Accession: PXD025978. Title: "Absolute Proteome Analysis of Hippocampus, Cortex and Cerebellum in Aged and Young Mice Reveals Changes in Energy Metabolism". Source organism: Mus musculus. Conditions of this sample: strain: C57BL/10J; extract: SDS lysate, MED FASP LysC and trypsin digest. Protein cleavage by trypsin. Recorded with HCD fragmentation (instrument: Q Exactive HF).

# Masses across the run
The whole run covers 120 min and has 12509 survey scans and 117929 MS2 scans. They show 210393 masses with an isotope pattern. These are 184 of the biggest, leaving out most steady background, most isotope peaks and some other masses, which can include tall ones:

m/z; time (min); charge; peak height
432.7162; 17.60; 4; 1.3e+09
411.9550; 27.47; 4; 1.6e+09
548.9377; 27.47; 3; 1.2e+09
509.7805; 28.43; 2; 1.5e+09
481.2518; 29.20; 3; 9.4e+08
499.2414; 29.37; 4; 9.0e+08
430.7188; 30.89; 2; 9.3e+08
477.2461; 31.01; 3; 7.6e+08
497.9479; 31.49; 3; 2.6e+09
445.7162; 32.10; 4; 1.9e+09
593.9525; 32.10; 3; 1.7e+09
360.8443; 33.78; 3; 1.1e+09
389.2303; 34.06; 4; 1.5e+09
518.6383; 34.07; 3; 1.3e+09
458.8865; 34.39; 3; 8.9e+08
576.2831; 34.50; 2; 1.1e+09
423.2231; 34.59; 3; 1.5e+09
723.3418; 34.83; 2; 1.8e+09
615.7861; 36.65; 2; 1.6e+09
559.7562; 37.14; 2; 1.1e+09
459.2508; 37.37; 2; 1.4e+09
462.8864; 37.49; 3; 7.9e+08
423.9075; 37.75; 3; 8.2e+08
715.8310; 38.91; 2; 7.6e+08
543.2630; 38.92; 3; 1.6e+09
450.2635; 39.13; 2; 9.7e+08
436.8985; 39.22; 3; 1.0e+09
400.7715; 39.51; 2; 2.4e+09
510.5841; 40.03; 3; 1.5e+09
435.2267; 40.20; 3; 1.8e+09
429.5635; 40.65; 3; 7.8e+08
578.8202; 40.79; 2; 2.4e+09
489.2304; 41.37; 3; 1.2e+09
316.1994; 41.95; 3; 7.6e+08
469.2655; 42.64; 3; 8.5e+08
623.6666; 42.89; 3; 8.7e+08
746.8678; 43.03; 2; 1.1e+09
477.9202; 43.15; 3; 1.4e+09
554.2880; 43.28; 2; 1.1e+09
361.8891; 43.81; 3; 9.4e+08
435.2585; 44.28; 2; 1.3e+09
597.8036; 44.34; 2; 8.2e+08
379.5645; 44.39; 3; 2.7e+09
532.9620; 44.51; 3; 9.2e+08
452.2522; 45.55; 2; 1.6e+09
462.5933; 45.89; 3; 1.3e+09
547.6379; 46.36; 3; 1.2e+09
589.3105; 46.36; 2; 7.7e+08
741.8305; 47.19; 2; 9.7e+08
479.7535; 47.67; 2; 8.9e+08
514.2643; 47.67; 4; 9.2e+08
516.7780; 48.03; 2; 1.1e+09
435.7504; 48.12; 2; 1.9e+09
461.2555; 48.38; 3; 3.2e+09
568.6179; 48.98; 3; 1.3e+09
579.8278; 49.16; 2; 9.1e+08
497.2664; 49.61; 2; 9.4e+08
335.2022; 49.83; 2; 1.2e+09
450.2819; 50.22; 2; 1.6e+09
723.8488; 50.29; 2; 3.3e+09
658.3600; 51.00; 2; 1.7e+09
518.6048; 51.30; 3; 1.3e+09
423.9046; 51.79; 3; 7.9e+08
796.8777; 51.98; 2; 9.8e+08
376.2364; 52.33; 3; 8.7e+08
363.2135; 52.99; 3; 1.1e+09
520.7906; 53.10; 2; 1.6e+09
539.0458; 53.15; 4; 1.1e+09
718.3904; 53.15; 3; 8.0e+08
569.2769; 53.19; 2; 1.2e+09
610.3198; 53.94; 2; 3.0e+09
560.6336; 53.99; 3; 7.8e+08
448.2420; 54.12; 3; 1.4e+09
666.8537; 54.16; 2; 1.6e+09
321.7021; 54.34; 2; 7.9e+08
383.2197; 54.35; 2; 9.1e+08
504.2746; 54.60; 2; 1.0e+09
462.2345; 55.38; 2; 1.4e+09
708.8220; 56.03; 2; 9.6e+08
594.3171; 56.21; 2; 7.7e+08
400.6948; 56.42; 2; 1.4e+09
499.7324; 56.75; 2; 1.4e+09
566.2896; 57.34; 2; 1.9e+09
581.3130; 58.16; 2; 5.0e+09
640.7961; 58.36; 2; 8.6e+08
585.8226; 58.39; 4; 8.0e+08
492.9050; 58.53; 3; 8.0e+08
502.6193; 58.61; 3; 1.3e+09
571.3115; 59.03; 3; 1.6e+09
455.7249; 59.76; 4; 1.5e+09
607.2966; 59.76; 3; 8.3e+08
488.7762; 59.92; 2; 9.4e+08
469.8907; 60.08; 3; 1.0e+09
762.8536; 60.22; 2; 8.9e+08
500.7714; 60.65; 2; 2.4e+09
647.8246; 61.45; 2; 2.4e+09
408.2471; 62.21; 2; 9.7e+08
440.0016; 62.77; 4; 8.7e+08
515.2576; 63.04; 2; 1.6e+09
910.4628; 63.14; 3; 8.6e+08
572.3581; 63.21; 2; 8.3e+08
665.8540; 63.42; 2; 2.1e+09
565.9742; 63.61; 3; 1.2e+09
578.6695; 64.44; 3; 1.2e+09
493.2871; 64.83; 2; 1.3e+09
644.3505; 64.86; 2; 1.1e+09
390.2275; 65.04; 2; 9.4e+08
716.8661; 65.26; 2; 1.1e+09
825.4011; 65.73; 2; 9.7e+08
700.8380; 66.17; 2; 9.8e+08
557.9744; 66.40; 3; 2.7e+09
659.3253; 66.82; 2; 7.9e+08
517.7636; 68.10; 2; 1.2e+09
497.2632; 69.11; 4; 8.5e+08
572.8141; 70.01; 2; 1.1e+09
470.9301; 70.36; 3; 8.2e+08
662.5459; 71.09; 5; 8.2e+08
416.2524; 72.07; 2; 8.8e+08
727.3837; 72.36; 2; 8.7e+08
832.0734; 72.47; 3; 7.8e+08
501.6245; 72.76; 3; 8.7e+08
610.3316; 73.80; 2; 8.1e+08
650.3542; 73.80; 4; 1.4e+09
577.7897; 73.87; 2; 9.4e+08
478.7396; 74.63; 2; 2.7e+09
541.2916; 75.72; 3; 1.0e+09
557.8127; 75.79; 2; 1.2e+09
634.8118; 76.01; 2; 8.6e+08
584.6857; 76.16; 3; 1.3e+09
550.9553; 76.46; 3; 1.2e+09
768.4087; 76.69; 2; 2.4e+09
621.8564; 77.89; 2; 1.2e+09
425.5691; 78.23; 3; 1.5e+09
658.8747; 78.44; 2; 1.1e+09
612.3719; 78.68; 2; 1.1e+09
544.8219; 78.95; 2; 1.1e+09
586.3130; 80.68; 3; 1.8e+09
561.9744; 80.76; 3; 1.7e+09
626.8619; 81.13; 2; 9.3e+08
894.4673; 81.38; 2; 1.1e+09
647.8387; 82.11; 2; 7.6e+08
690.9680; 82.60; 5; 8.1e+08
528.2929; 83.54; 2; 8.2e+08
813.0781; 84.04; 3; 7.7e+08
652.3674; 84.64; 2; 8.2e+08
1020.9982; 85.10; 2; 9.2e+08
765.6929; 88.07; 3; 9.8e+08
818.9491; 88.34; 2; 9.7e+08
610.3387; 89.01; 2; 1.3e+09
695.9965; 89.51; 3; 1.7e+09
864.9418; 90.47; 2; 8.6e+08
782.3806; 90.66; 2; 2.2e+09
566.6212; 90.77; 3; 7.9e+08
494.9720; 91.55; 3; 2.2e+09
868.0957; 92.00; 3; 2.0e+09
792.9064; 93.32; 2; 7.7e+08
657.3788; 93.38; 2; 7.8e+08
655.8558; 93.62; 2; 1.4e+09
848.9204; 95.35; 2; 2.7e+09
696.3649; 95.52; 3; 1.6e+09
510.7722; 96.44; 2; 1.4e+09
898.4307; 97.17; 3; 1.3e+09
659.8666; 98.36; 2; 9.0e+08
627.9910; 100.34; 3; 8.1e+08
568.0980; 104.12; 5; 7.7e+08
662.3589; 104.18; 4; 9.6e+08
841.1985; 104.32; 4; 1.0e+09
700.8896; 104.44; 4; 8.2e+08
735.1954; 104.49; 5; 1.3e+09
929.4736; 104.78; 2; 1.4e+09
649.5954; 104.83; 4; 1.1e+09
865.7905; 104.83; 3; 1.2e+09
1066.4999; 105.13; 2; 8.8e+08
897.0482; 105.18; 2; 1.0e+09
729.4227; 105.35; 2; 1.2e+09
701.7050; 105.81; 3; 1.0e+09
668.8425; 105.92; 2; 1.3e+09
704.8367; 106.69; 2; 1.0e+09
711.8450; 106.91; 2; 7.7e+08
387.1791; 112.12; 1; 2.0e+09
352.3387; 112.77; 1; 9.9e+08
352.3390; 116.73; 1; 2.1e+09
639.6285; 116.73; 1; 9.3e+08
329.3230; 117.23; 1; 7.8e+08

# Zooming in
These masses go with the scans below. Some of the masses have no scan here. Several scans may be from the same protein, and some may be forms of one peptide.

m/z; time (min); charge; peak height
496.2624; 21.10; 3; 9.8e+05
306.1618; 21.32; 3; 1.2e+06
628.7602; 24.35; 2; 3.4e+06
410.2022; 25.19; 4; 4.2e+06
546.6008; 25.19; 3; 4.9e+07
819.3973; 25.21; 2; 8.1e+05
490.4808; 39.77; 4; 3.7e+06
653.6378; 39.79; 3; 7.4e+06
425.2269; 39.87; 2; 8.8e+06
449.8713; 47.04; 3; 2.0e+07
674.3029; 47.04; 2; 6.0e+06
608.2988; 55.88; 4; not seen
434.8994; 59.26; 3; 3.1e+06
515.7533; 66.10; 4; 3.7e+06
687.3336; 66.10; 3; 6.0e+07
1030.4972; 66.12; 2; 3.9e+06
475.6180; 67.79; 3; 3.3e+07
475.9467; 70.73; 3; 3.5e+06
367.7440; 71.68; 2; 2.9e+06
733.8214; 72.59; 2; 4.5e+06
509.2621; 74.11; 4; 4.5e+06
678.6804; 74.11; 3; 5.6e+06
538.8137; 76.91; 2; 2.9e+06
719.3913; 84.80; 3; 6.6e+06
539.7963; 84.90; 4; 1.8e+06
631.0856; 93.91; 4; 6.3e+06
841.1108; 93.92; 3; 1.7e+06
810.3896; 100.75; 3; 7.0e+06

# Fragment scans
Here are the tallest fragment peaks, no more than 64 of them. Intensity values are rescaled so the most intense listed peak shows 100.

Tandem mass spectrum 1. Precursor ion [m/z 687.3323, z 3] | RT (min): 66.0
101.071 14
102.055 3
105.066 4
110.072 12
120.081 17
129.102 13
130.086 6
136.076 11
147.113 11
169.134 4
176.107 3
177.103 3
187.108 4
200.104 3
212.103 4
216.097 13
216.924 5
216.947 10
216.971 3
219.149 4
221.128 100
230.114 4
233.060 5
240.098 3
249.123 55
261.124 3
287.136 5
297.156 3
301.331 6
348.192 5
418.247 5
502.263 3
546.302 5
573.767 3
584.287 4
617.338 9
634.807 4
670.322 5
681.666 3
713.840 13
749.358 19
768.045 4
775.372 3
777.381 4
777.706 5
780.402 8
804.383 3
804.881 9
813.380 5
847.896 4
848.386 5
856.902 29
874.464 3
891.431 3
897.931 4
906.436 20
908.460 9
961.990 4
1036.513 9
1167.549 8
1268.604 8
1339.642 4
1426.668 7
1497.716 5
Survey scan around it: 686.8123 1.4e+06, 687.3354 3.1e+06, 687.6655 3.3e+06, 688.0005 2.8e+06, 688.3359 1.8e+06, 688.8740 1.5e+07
Explained peaks:
ion	m/z
a2	221.128
b2	249.123
y15++	856.902
y16++	906.436
y13++	749.358
imm F	120.081
imm Q	101.071
y12++	713.840
int. SQ	216.097
y1-H2O	129.102
imm Y	136.076
y1	147.113
y8	1036.513
y7	908.460
y14-NH3++	804.881
y5	617.338
y6	780.402
y9	1167.549
y10	1268.604
y12	1426.668
y1-NH3	130.086
y14++	813.380
b3	348.192
y11++	670.322
y15-NH3++	848.386
int. SQA	287.136
y4	546.302
y13	1497.716
y3	418.247
y16-NH3++	897.931
y15-H2O++	847.896
int. VS	187.108
y10++	634.807
y9++	584.287
y11	1339.642
int. ASA	230.114
int. ASA-H2O	212.103
precursor-NH3+++	681.666
int. QA	200.104
y14-H2O++	804.383
b8-NH3	775.372
y7-NH3	891.431
Potential peptides: {"TFVSQASATMQQYAQRDK": 0.99}
Protein: Oxidation resistance protein 1 (Oxr1, Q4KMM3)

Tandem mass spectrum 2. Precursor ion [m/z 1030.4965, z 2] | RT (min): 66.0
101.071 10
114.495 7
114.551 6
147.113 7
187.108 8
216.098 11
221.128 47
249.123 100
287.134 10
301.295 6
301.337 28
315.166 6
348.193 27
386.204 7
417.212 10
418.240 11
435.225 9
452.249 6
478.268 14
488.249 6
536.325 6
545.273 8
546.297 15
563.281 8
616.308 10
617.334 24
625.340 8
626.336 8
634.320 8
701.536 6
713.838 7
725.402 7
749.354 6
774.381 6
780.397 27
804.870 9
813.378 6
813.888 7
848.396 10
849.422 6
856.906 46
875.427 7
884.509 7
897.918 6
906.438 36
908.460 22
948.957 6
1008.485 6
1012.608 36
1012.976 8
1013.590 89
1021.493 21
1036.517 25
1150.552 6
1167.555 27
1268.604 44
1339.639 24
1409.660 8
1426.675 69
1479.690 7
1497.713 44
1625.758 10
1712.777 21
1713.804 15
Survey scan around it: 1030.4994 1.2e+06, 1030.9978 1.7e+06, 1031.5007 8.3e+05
Same neutral mass as scan 1, at another charge and at about the same time. Shared peaks include that scan's y11, y12, y12++, y13, y13++, y14++, y15++ and y16++.
Explained peaks:
ion	m/z
b2	249.123
y12	1426.675
a2	221.128
y15++	856.906
y13	1497.713
y10	1268.604
y16++	906.438
y9	1167.555
y6	780.397
b3	348.193
y8	1036.517
y11	1339.639
y5	617.334
y7	908.460
precursor-H2O++	1021.493
y15	1712.777
y4	546.297
y3	418.240
int. SQ	216.098
b4-H2O	417.212
y15-NH3++	848.396
int. SQA	287.134
b6-H2O	616.308
imm Q	101.071
y14	1625.758
b4	435.225
y14-NH3++	804.870
b5-H2O	545.273
y12-NH3	1409.660
int. VS	187.108
b6	634.320
b5	563.281
y13-H2O	1479.690
y12++	713.838
int. VSQA	386.204
b9-H2O	875.427
y1	147.113
int. VSQ	315.166
y16-NH3++	897.918
y13++	749.354
y14++	813.378
b8-H2O	774.381
Potential peptides: {"TFVSQASATMQQYAQRDK": 0.99}
Protein: Oxidation resistance protein 1 (Oxr1, Q4KMM3)

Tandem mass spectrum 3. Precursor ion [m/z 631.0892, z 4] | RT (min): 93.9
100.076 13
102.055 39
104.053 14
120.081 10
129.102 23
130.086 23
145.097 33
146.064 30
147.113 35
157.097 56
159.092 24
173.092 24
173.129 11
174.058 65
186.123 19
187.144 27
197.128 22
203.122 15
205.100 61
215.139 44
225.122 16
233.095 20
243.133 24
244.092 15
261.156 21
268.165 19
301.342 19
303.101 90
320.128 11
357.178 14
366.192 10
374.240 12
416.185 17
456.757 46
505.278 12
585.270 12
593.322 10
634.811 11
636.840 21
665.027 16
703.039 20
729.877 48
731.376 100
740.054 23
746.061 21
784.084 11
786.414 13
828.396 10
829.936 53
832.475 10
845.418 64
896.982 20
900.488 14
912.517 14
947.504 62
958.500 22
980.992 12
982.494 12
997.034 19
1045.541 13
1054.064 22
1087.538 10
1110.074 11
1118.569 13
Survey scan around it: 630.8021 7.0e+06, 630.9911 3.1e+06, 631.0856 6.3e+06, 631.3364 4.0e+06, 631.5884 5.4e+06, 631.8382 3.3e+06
Explained peaks:
ion	m/z
y15++	947.504
y6++	456.757
imm E	102.055
y1	147.113
a2	145.097
b2	173.092
imm W	159.092
y1-NH3	130.086
y1-H2O	129.102
y17++	1054.064
y18+++	746.061
y14++	896.982
y17+++	703.039
b3-H2O	268.165
y16++	997.034
y16+++	665.027
int. LEN	357.178
y6	912.517
y17-NH3++	1045.541
y18++	1118.569
y18-NH3++	1110.074
imm F	120.081
Potential peptides: {"ATLENVTNLRPVGEDFRWYLK": 0.90}
Protein: CXXC motif containing zinc binding protein (Czib, Q8BHG2)

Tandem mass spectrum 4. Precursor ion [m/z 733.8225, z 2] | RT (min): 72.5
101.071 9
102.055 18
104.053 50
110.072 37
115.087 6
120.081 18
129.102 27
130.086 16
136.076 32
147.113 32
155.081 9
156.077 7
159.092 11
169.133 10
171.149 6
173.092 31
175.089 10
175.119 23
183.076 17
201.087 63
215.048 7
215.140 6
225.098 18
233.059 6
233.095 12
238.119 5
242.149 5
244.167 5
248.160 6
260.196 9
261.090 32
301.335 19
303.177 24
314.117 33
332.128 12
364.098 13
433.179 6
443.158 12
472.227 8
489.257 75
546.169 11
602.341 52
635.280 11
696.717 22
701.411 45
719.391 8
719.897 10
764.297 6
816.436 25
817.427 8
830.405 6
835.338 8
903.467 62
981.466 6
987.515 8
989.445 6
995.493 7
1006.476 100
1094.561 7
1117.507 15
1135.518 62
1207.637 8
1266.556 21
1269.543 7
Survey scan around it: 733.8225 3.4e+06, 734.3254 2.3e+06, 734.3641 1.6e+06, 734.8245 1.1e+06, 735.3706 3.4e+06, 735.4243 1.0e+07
Explained peaks:
ion	m/z
y8	1006.476
y3	489.257
b2	201.087
y7	903.467
y9	1135.518
y4	602.341
imm M	104.053
y5	701.411
b3-H2O	314.117
int. ME	261.090
a2	173.092
y6	816.436
y2	303.177
y1	175.119
y10	1266.556
a1	102.055
b2-H2O	183.076
y9-H2O	1117.507
int. MEC	364.098
int. ME-CO	233.095
b4-H2O	443.158
b3	332.128
b5-H2O	546.169
imm W	159.092
imm Q	101.071
y3-NH3	472.227
int. EC-H2O	215.048
y8-NH3	989.445
int. EC	233.059
Potential peptides: {"EAMECSDVIWQR": 0.99}
Protein: LanC-like protein 2 (Lancl2, Q9JJK2)

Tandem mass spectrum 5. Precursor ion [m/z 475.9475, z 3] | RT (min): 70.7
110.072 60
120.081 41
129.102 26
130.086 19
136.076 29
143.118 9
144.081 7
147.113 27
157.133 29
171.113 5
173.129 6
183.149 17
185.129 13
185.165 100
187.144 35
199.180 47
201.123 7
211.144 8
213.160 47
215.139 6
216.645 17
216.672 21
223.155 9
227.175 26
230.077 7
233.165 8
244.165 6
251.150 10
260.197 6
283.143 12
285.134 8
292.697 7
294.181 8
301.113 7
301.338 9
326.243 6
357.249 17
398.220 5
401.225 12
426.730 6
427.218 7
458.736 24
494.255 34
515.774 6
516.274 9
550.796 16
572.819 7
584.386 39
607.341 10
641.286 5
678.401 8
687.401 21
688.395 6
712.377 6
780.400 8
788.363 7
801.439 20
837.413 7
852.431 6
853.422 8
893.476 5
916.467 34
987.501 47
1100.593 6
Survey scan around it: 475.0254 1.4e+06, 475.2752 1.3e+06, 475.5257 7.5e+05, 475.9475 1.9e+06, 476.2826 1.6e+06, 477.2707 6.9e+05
Explained peaks:
ion	m/z
a2	185.165
b2	213.160
int. IL-CO	199.180
y9	987.501
y5	584.386
y8	916.467
y9++	494.255
int. LA-CO	157.133
y1	147.113
int. IL	227.175
y1-H2O	129.102
y8++	458.736
y6	687.401
y7	801.439
y1-NH3	130.086
y10++	550.796
int. LA	185.129
y7++	401.225
y11++	607.341
int. AN[+0.9840]N	301.113
y5++	292.697
int. N[+0.9840]N	230.077
b3	326.243
y10	1100.593
Potential peptides: {"LVILAN[+0.9840]NCPALRK": 0.98}
Protein: Large ribosomal subunit protein eL30 (Rpl30, P62889)

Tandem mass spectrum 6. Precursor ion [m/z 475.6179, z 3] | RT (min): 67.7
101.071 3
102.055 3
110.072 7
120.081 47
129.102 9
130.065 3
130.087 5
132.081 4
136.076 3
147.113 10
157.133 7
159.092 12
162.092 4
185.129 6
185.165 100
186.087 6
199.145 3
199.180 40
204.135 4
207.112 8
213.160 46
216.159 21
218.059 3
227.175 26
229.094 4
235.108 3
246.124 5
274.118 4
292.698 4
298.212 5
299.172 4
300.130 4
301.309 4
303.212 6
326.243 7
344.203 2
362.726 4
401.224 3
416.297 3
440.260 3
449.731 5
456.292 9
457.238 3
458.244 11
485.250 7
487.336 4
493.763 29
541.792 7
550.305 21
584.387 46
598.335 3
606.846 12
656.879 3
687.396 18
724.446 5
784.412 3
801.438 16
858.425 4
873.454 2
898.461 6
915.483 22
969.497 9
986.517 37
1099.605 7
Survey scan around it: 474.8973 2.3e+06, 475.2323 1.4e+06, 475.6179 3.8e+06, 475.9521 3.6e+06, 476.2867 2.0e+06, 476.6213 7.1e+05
Relative to scan 5, this peptide measures about 0.99 Da lighter. Shared peaks include that scan's b2, b3, y1, y5, y5++, y6, y7 and y7++. Shifted by that mass, divided by the ion's charge: scan 5's y8 to 915.483, y8++ to 458.244, y9 to 986.517, y9++ to 493.763, y10 to 1099.605.
Explained peaks:
ion	m/z
a2	185.165
b2	213.160
y5	584.387
int. IL-CO	199.180
y9	986.517
y9++	493.763
int. IL	227.175
y8	915.483
y10++	550.305
y6	687.396
y7	801.438
y11++	606.846
y8++	458.244
y1	147.113
y1-H2O	129.102
y9-NH3	969.497
int. LA-CO	157.133
y10	1099.605
y9-NH3++	485.250
y10-NH3++	541.792
b3	326.243
int. AN	186.087
int. LA	185.129
y8-NH3	898.461
y2	303.212
y1-NH3	130.087
y8-NH3++	449.731
int. ILA	298.212
int. NN	229.094
int. LAN	299.172
y5++	292.698
y4	487.336
int. ANN	300.130
y7-NH3	784.412
y11-NH3++	598.335
y7++	401.224
y3	416.297
int. NC	218.059
y6++	344.203
Potential peptides: {"LVILANNCPALRK": 0.99}
Protein: Large ribosomal subunit protein eL30 (Rpl30, P62889)

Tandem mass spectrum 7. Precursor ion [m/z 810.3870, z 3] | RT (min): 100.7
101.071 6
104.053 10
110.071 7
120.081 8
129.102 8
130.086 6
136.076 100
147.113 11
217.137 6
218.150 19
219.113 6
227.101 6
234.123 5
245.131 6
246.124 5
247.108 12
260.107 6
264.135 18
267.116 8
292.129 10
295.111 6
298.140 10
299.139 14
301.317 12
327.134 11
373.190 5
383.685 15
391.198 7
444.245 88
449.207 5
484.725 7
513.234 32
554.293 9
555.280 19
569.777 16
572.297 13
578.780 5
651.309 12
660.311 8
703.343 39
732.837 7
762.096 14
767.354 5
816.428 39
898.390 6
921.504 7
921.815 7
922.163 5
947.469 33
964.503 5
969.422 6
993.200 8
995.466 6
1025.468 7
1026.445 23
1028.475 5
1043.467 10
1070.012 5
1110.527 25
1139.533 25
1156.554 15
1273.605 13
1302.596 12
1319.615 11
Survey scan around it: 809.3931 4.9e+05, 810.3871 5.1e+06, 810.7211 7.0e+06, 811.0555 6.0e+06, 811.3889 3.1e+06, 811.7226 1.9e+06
Explained peaks:
ion	m/z
imm Y	136.076
y4	444.245
y6	703.343
y7	816.428
y8	947.469
b11-H2O++	513.234
y9	1110.527
b12-NH3	1139.533
b11-NH3	1026.445
y5-NH3	555.280
y2	218.150
a2	264.135
b12-H2O++	569.777
b12	1156.554
b8-H2O++	383.685
int. YY-CO	299.139
y10	1273.605
y5	572.297
b13-NH3	1302.596
b13-H2O++	651.309
int. YY	327.134
b13	1319.615
y1	147.113
int. PEA	298.140
imm M	104.053
b11	1043.467
b2	292.129
y5-H2O	554.293
b13++	660.311
int. YM-CO	267.116
y1-H2O	129.102
b14-H2O++	732.837
b3	391.198
imm H	110.071
b10-H2O++	484.725
b11-H2O	1025.468
int. ML	245.131
int. PE	227.101
b10-NH3	969.422
int. MQ	260.107
int. YM	295.111
y1-NH3	130.086
a1	101.071
int. ML-CO	217.137
b9-NH3	898.390
b12++	578.780
b8-NH3	767.354
b3-H2O	373.190
b9-H2O++	449.207
Potential peptides: {"QYVGAAHGMAGIYYMLMQPEAK": 0.99}
Protein: LanC-like protein 2 (Lancl2, Q9JJK2)

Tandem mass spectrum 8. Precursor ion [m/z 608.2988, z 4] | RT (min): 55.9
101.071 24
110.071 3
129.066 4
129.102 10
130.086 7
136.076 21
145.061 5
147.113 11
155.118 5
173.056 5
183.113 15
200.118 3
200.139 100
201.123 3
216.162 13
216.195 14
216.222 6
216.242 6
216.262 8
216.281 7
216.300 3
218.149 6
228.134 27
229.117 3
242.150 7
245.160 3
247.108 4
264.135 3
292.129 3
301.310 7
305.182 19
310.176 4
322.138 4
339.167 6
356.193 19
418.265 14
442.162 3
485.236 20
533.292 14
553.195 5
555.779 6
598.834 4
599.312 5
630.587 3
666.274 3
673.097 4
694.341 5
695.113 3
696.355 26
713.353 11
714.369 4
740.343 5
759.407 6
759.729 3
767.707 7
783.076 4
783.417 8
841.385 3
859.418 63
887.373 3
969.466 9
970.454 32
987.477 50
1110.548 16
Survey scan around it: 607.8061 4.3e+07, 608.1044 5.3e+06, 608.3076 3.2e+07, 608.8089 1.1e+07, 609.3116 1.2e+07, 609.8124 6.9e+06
Explained peaks: none
Potential peptides: unknown

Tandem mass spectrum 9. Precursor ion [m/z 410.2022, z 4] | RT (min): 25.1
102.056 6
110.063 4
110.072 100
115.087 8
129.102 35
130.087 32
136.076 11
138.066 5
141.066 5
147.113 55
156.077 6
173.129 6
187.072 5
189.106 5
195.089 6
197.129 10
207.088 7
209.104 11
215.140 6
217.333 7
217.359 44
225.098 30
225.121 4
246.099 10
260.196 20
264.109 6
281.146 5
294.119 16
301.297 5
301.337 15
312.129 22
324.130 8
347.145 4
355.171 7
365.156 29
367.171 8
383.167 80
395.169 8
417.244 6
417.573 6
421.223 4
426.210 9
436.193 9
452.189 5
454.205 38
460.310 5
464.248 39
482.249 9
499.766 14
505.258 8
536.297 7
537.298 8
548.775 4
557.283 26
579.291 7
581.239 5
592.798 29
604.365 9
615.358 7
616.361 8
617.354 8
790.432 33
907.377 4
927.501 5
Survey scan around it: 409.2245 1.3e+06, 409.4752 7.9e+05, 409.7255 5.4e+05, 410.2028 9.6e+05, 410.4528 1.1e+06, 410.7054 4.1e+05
Explained peaks:
ion	m/z
imm H	110.072
b4	383.167
y1	147.113
y9++	464.248
b5	454.205
y1-H2O	129.102
y8	790.432
y1-NH3	130.087
b2	225.098
y12++	592.798
b4-H2O	365.156
y11++	557.283
b3	312.129
y2	260.196
b3-H2O	294.119
y10++	499.766
int. AH	209.104
a5	426.210
b5-H2O	436.193
y6	604.365
int. DAH	324.130
int. ADAH	395.169
b2-H2O	207.088
a4	355.171
int. HG	195.089
imm E	102.056
int. AD	187.072
y4	460.310
Potential peptides: {"HSSAAADAHGEGSSLLK": 0.99}
Protein: Oxidation resistance protein 1 (Oxr1, Q4KMM3)

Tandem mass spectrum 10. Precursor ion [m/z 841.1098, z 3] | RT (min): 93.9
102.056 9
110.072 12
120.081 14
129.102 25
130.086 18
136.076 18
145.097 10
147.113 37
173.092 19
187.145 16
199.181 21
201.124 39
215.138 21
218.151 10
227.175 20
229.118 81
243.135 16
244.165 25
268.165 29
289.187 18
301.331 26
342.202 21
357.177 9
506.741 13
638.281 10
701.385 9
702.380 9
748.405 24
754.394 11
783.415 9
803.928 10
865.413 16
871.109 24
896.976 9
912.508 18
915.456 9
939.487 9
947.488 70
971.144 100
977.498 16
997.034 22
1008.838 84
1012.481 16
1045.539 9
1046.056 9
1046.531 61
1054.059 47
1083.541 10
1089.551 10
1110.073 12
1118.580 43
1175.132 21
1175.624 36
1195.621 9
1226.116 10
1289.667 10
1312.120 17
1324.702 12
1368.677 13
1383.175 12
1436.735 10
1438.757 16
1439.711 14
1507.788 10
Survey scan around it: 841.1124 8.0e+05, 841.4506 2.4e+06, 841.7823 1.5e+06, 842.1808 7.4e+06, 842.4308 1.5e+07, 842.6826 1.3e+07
Same neutral mass as scan 3, in a different charge state and at about the same time. Shared peaks include scan 3's b2, y1, y6, y14++, y16++, y17++ and y18++.
Explained peaks:
ion	m/z
y17++	1054.059
y18++	1118.580
y1	147.113
y19++ isotope	1175.624
b3-H2O	268.165
y1-H2O	129.102
y16++	997.034
y19++	1175.132
b2	173.092
imm Y	136.076
y1-NH3	130.086
y6	912.508
imm F	120.081
y18-NH3++	1110.073
a2	145.097
b9-NH3	939.487
y17-NH3++	1045.539
y12++	783.415
int. LEN	357.177
imm E	102.056
y14++	896.976
Potential peptides: {"ATLENVTNLRPVGEDFRWYLK": 0.90}
Protein: CXXC motif containing zinc binding protein (Czib, Q8BHG2)

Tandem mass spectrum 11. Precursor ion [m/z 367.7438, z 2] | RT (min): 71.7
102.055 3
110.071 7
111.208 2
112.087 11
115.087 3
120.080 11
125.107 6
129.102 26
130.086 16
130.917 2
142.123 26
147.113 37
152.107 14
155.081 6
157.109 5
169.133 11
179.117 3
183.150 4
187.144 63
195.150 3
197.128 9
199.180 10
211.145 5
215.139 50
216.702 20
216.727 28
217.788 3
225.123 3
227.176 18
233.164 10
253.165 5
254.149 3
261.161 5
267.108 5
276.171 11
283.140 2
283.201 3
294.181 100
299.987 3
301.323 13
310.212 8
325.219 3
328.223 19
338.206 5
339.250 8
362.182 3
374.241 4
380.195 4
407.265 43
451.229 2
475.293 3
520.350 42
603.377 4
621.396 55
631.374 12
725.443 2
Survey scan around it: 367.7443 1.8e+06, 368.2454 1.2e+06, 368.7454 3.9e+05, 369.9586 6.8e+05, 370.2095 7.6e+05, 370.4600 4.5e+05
Explained peaks: none
Potential peptides: no confident match

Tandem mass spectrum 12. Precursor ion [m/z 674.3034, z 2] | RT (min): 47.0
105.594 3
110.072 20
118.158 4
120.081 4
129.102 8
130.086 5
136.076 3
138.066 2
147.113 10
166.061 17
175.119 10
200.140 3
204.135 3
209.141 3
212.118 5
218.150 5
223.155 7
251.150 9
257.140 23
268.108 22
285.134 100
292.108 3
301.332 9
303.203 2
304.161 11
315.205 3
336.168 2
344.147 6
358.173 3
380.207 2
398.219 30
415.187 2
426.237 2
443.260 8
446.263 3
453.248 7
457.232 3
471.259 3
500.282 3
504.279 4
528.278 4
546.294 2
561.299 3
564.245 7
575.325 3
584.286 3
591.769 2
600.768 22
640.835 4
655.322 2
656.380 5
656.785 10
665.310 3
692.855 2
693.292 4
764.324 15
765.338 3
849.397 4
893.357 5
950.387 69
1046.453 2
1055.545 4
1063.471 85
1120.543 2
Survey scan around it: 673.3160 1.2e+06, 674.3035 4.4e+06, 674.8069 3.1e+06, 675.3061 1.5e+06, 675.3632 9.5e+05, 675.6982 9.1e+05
Explained peaks:
ion	m/z
b2	285.134
y9	1063.471
y8	950.387
b3	398.219
a2	257.140
y10++	600.768
imm H	110.072
y6	764.324
y2	304.161
y1	175.119
int. HL	251.150
y4	564.245
int. HL-CO	223.155
y5	693.292
imm F	120.081
b5	584.286
b3-H2O	380.207
b6	655.322
y10-H2O++	591.769
y9-NH3	1046.453
Potential peptides: {"FHLGEAEMEER": 0.99}
Protein: LanC-like protein 2 (Lancl2, Q9JJK2)

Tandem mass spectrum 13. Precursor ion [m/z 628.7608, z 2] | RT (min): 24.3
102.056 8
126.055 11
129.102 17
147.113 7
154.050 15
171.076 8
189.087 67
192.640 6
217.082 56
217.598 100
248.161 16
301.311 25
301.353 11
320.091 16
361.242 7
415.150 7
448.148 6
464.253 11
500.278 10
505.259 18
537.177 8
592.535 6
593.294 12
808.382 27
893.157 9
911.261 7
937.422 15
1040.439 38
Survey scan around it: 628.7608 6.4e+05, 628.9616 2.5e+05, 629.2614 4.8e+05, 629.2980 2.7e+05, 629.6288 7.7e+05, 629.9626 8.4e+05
Explained peaks:
ion	m/z
a2	189.087
b2	217.082
y9	1040.439
y7	808.382
y1-H2O	129.102
y2	248.161
b3	320.091
y8	937.422
y5	593.294
y4	464.253
imm E	102.056
y1	147.113
y3	361.242
int. CESQ	448.148
Potential peptides: {"SECESQECITK": 0.99}
Protein: LanC-like protein 2 (Lancl2, Q9JJK2)

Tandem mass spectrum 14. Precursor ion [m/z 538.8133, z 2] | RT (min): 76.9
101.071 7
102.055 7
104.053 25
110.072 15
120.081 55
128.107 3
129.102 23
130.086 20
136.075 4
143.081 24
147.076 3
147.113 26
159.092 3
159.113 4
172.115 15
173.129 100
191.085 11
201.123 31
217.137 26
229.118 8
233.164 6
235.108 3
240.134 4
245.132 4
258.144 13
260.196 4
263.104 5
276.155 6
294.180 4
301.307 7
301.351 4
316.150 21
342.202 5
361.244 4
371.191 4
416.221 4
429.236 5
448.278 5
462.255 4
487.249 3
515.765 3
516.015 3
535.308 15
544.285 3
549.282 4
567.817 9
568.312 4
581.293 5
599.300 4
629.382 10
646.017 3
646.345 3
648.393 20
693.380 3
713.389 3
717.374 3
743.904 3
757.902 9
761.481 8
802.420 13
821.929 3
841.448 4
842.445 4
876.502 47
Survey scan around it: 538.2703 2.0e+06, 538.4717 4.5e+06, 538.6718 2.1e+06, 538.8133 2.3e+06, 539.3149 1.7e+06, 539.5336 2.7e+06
Explained peaks:
ion	m/z
a2	173.129
y8	876.502
b2	201.123
y1	147.113
y1-H2O	129.102
b3	316.150
y6	648.393
y1-NH3	130.086
y5	535.308
y7	761.481
int. ID	229.118
b4	429.236
y4	448.278
int. IDI	342.202
y2	260.196
y3	361.244
Potential peptides: {"SIDILSSTIK": 0.99}
Protein: CXXC motif containing zinc binding protein (Czib, Q8BHG2)

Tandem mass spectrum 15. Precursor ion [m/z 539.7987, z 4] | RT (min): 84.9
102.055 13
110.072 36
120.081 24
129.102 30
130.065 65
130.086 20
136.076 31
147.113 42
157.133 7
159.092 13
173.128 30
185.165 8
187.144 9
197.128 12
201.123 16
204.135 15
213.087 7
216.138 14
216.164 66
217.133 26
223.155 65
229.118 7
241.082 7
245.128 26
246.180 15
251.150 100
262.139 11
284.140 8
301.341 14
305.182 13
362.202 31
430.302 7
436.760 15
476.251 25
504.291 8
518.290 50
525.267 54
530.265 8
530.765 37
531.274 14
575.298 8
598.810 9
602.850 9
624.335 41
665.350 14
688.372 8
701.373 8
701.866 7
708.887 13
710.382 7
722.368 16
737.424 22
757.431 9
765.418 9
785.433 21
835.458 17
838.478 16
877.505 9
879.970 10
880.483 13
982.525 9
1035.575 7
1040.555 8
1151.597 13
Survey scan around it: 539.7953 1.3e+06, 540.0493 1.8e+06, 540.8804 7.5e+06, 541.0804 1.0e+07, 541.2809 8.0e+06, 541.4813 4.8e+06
Explained peaks:
ion	m/z
b2	251.150
a2	223.155
y5	525.267
b9++	518.290
y1	147.113
y6	624.335
imm H	110.072
y4	362.202
imm Y	136.076
y1-H2O	129.102
y7	737.424
y1-NH3	130.086
b5+++	201.123
y8	838.478
y2	204.135
b8++	436.760
y3	305.182
imm W	159.092
int. PW	284.140
b12-H2O++	701.373
b9	1035.575
b12-NH3++	701.866
b12++	710.382
Potential peptides: {"HLPPRTIGYPWTLVYGTGK": 0.99}
Protein: Oxidation resistance protein 1 (Oxr1, Q4KMM3)

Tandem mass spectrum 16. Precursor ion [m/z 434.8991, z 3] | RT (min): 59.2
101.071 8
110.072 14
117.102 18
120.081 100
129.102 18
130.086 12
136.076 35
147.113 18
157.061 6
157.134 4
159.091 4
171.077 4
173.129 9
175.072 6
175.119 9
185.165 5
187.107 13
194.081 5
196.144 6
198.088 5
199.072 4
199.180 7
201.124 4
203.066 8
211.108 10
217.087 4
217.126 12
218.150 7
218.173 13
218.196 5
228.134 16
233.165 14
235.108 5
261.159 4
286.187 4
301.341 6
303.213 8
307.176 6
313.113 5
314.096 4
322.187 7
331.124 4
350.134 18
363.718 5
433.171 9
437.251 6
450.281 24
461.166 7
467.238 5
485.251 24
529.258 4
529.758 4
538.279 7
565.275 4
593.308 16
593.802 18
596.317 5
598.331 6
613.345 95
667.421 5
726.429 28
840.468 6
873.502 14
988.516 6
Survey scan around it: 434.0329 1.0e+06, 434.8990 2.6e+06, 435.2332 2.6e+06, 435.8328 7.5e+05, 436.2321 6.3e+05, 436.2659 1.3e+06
Explained peaks:
ion	m/z
imm F	120.081
y4	613.345
imm Y	136.076
y5	726.429
y3	450.281
y1-H2O	129.102
int. SDF	350.134
y9-NH3++	593.802
y1	147.113
y9-H2O++	593.308
b2	228.134
int. FI-CO	233.165
y6	873.502
y1-NH3	130.086
b2-NH3	211.108
int. SD	203.066
imm Q	101.071
y2	303.213
y8++	538.279
y6++	437.251
y7	988.516
y4++	307.176
int. SD-CO	175.072
y4-NH3	596.317
int. YFR	467.238
int. QSD-H2O	313.113
y5++	363.718
int. QSD	331.124
y2-NH3	286.187
int. FI	261.159
Potential peptides: {"VQSDFIYFRK": 0.99}
Protein: DENN domain-containing protein 11 (Dennd11, Q3UHG7)

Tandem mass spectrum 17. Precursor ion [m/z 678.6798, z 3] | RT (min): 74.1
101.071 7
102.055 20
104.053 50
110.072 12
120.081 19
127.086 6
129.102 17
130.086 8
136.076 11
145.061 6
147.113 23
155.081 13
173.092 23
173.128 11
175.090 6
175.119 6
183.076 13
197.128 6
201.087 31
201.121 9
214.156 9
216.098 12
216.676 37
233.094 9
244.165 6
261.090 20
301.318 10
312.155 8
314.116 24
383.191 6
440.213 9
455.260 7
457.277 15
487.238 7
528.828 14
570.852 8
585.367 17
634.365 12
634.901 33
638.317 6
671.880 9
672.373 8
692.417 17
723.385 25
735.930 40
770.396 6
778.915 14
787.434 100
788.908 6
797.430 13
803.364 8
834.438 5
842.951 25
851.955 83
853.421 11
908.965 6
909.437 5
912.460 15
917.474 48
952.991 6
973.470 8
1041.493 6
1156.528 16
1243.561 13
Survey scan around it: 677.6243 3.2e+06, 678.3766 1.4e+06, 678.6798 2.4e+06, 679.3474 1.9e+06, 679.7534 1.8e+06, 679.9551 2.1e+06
Explained peaks:
ion	m/z
y13++	787.434
y14++	851.955
imm M	104.053
y15++	917.474
y12++	735.930
y10++	634.901
b2	201.087
y14-H2O++	842.951
b3-H2O	314.116
a2	173.092
y1	147.113
int. ME	261.090
a1	102.055
y11++	692.417
y9++	585.367
y1-H2O	129.102
y8++	528.828
y13-NH3++	778.915
b2-H2O	183.076
int. ME-CO	233.094
y1-NH3	130.086
imm Q	101.071
y15-NH3++	908.965
y16++	952.991
Potential peptides: {"EAMECSDVIWQRGLLRK": 0.99}
Protein: LanC-like protein 2 (Lancl2, Q9JJK2)

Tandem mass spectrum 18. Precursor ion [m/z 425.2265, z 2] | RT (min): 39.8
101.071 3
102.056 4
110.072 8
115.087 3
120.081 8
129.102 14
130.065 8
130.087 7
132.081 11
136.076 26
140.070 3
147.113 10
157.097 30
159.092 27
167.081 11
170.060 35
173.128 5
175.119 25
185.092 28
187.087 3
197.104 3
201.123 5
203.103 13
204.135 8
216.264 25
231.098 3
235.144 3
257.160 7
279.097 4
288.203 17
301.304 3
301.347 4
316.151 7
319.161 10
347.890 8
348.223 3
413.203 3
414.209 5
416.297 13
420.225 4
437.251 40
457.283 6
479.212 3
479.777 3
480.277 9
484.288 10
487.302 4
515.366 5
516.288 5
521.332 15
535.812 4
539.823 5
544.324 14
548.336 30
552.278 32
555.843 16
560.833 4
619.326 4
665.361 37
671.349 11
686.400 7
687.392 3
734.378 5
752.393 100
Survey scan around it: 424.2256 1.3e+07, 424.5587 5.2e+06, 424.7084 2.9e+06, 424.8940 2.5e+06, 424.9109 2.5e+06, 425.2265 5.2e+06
Explained peaks:
ion	m/z
y6	752.393
y3	437.251
y5	665.361
y4	552.278
a2	157.097
b2	185.092
imm Y	136.076
y1	175.119
b2-H2O	167.081
y2-NH3	257.160
int. SID	316.151
int. SI-CO	173.128
int. SI	201.123
y6-H2O	734.378
int. DY	279.097
y3-NH3	420.225
int. SIDY	479.212
b4	413.203
Potential peptides: {"PSIDYVR": 0.99}
Protein: LanC-like protein 2 (Lancl2, Q9JJK2)

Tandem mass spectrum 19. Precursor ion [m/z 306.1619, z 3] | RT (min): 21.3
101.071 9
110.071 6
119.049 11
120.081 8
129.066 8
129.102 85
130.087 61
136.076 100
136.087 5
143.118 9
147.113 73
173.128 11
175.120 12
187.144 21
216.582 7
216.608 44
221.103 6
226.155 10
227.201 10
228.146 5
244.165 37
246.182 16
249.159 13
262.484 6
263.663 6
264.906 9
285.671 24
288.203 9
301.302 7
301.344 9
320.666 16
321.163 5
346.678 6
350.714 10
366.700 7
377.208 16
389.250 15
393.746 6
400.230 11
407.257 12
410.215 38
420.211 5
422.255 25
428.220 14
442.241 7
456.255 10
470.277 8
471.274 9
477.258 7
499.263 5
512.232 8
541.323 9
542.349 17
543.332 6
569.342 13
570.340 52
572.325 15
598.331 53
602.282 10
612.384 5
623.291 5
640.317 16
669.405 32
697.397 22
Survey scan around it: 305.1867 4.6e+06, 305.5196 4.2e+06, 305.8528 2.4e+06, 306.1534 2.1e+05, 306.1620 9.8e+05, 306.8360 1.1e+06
Explained peaks:
ion	m/z
imm Y	136.076
y1-H2O	129.102
y1	147.113
y1-NH3	130.087
y5	640.317
y6++	377.208
y5++	320.666
a2	249.159
y4	477.258
y5-NH3	623.291
y3	321.163
Potential peptides: {"YLYRACK": 0.99}
Protein: LanC-like protein 2 (Lancl2, Q9JJK2) (or a close relative)

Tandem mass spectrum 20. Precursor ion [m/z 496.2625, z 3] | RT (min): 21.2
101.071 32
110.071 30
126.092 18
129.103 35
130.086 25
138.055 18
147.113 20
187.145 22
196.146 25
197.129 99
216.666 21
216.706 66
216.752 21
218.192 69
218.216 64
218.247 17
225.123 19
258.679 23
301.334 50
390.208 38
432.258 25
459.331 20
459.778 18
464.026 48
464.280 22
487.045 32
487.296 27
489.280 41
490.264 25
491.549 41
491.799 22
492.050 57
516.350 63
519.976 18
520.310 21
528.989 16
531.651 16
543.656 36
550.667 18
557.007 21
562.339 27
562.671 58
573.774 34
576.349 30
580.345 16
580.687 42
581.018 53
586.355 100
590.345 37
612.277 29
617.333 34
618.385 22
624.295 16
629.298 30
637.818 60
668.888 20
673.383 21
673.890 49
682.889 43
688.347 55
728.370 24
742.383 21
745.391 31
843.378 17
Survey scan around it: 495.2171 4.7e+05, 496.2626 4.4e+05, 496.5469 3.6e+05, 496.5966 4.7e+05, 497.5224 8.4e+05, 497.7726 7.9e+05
Explained peaks:
ion	m/z
y4	489.280
y3	390.208
y5	617.333
a1	101.071
y6	745.391
b5	629.298
b5-NH3	612.277
y6-NH3	728.370
b6	742.383
Potential peptides: {"QQRDTIQQVSQR": 0.90}
Protein: Oxidation resistance protein 1 (Oxr1, Q4KMM3)

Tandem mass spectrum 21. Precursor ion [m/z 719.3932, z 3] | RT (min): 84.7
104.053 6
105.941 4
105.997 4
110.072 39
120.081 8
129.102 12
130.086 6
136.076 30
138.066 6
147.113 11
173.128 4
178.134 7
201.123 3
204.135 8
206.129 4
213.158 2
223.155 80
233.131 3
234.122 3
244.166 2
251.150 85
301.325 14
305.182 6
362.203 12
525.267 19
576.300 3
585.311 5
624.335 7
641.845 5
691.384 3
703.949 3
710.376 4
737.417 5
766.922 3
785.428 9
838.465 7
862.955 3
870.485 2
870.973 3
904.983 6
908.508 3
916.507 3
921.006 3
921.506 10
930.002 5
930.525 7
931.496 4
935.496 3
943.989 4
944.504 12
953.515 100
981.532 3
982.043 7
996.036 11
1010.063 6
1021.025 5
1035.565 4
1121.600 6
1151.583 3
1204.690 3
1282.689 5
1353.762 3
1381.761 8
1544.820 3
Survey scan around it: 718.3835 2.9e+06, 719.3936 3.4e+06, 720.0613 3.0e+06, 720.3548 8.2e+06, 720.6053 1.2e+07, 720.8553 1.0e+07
Same neutral mass as scan 15, in a different charge state and at about the same time. Shared peaks include that scan's y1, y2, y3, y4, y5, y6, y7 and y8.
Explained peaks:
ion	m/z
y17++	953.515
b2	251.150
a2	223.155
imm H	110.072
imm Y	136.076
y5	525.267
y4	362.203
y1-H2O	129.102
y17-H2O++	944.504
y1	147.113
y2	204.135
y6	624.335
y8	838.465
y3	305.182
y10	1121.600
y1-NH3	130.086
y18++	1010.063
y16++	904.983
y7	737.417
b9	1035.565
b12++	710.376
b13++	766.922
int. LV	213.158
Potential peptides: {"HLPPRTIGYPWTLVYGTGK": 0.99}
Protein: Oxidation resistance protein 1 (Oxr1, Q4KMM3)

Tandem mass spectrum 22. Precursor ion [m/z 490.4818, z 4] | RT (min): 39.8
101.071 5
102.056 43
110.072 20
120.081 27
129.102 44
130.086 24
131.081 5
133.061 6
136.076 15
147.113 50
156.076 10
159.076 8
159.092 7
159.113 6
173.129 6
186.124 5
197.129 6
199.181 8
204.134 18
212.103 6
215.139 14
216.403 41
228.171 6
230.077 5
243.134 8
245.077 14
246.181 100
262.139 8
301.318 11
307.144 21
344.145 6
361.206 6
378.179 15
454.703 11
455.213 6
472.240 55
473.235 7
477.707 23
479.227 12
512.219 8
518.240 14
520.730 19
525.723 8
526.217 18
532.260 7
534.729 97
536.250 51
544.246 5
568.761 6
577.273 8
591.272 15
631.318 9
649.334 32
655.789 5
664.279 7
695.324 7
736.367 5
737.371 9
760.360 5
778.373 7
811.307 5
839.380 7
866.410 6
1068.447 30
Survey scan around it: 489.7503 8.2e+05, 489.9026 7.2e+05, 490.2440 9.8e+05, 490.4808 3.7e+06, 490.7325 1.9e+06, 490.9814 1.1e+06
Explained peaks:
ion	m/z
b10++	534.729
y6	536.250
y1	147.113
y1-H2O	129.102
imm E	102.056
y7	649.334
b10	1068.447
y1-NH3	130.086
b9++	477.707
y3	307.144
imm H	110.072
b10-NH3++	526.217
y2	204.134
b11++	591.272
imm Y	136.076
y4	378.179
int. IE-CO	215.139
y6-H2O	518.240
y5	479.227
y7-H2O	631.318
b2	159.076
int. IE	243.134
b10-H2O++	525.723
b6	695.324
y8	778.373
b8	839.380
b5	532.260
y8-H2O	760.360
int. N[+0.9840]N	230.077
a2	131.081
y2-H2O	186.124
b12++	655.789
Potential peptides: {"TGVHHYSGN[+0.9840]NIELGTACGK": 0.85, "TGVHHYSGNN[+0.9840]IELGTACGK": 0.10}
Protein: Large ribosomal subunit protein eL30 (Rpl30, P62889)

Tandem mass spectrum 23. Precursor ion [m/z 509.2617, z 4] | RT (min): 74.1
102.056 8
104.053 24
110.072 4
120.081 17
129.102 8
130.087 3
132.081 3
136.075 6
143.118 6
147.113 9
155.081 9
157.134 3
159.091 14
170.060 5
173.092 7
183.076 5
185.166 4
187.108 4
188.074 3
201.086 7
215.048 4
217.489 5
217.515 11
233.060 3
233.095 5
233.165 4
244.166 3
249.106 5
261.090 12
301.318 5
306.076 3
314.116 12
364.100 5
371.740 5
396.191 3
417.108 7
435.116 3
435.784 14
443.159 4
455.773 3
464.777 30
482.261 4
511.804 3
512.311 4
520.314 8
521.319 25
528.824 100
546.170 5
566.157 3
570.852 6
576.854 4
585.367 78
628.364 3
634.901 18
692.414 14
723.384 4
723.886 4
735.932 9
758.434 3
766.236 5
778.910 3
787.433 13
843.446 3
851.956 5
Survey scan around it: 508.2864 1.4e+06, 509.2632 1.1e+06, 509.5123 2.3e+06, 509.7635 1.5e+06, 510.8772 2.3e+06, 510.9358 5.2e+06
Same neutral mass as scan 17, in a different charge state and at about the same time. Recurring here: scan 17's y1, y8++, y9++, y10++, y11++, y12++, y13++ and y14++.
Explained peaks:
ion	m/z
y8++	528.824
y9++	585.367
imm M	104.053
y10++	634.901
imm W	159.091
y7++	435.784
y11++	692.414
y13++	787.433
int. ME	261.090
b3-H2O	314.116
y1	147.113
y12++	735.932
y1-H2O	129.102
a1	102.056
y8-NH3++	520.314
a2	173.092
b2	201.086
b2-H2O	183.076
int. ME-CO	233.095
y14++	851.956
b7	766.236
int. MEC	364.100
b5-H2O	546.170
b4-H2O	443.159
y9-NH3++	576.854
int. EC-H2O	215.048
int. ECSD	435.116
y1-NH3	130.087
y14-NH3++	843.446
int. EC	233.060
int. CSD	306.076
Potential peptides: {"EAMECSDVIWQRGLLRK": 0.99}
Protein: LanC-like protein 2 (Lancl2, Q9JJK2)

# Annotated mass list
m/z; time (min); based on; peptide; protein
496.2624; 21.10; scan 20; QQRDTIQQVSQR; Oxr1
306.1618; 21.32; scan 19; YLYRACK; Lancl2 (or a close relative)
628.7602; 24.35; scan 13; SECESQECITK; Lancl2
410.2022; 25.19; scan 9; HSSAAADAHGEGSSLLK; Oxr1
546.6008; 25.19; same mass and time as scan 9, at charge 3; HSSAAADAHGEGSSLLK; Oxr1
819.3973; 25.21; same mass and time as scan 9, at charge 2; HSSAAADAHGEGSSLLK; Oxr1
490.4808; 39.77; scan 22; TGVHHYSGN[+0.9840]NIELGTACGK (site uncertain); Rpl30
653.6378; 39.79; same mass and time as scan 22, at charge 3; TGVHHYSGN[+0.9840]NIELGTACGK (site uncertain); Rpl30
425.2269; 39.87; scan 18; PSIDYVR; Lancl2
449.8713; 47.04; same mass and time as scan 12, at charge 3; FHLGEAEMEER; Lancl2
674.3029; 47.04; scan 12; FHLGEAEMEER; Lancl2
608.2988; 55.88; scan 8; unlabelled; -
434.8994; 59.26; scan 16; VQSDFIYFRK; Dennd11
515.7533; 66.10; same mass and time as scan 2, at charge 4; TFVSQASATMQQYAQRDK; Oxr1
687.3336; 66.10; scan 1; TFVSQASATMQQYAQRDK; Oxr1
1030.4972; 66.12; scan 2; TFVSQASATMQQYAQRDK; Oxr1
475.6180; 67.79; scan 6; LVILANNCPALRK; Rpl30
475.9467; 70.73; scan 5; LVILAN[+0.9840]NCPALRK; Rpl30
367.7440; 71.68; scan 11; unlabelled; -
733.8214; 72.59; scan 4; EAMECSDVIWQR; Lancl2
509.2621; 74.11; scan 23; EAMECSDVIWQRGLLRK; Lancl2
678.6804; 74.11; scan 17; EAMECSDVIWQRGLLRK; Lancl2
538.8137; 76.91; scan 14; SIDILSSTIK; Czib
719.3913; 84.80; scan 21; HLPPRTIGYPWTLVYGTGK; Oxr1
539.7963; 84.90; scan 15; HLPPRTIGYPWTLVYGTGK; Oxr1
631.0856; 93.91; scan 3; ATLENVTNLRPVGEDFRWYLK; Czib
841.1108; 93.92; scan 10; ATLENVTNLRPVGEDFRWYLK; Czib
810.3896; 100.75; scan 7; QYVGAAHGMAGIYYMLMQPEAK; Lancl2

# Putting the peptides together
- Scans 1, 2, 9, 15, 20 and 21: 4 peptides of Oxidation resistance protein 1 (Oxr1, Q4KMM3). These scans cover residues 509-520, 524-540, 562-579 and 718-736 of its 866 residues.
- Scans 3, 10 and 14: 2 peptides of CXXC motif containing zinc binding protein (Czib, Q8BHG2). These scans cover residues 10-30 and 75-84 of its 160 residues.
- Scans 4, 7, 12, 13, 17, 18, 19 and 23: 7 peptides of LanC-like protein 2 (Lancl2, Q9JJK2). These scans cover residues 11-21, 167-177, 258-279, 291-297, 346-362 and 389-395 of its 450 residues. 1 of the peptides could also come from a close relative.
- Scans 5, 6 and 22: 2 peptides of Large ribosomal subunit protein eL30 (Rpl30, P62889). These scans cover residues 45-57 and 69-87 of its 115 residues.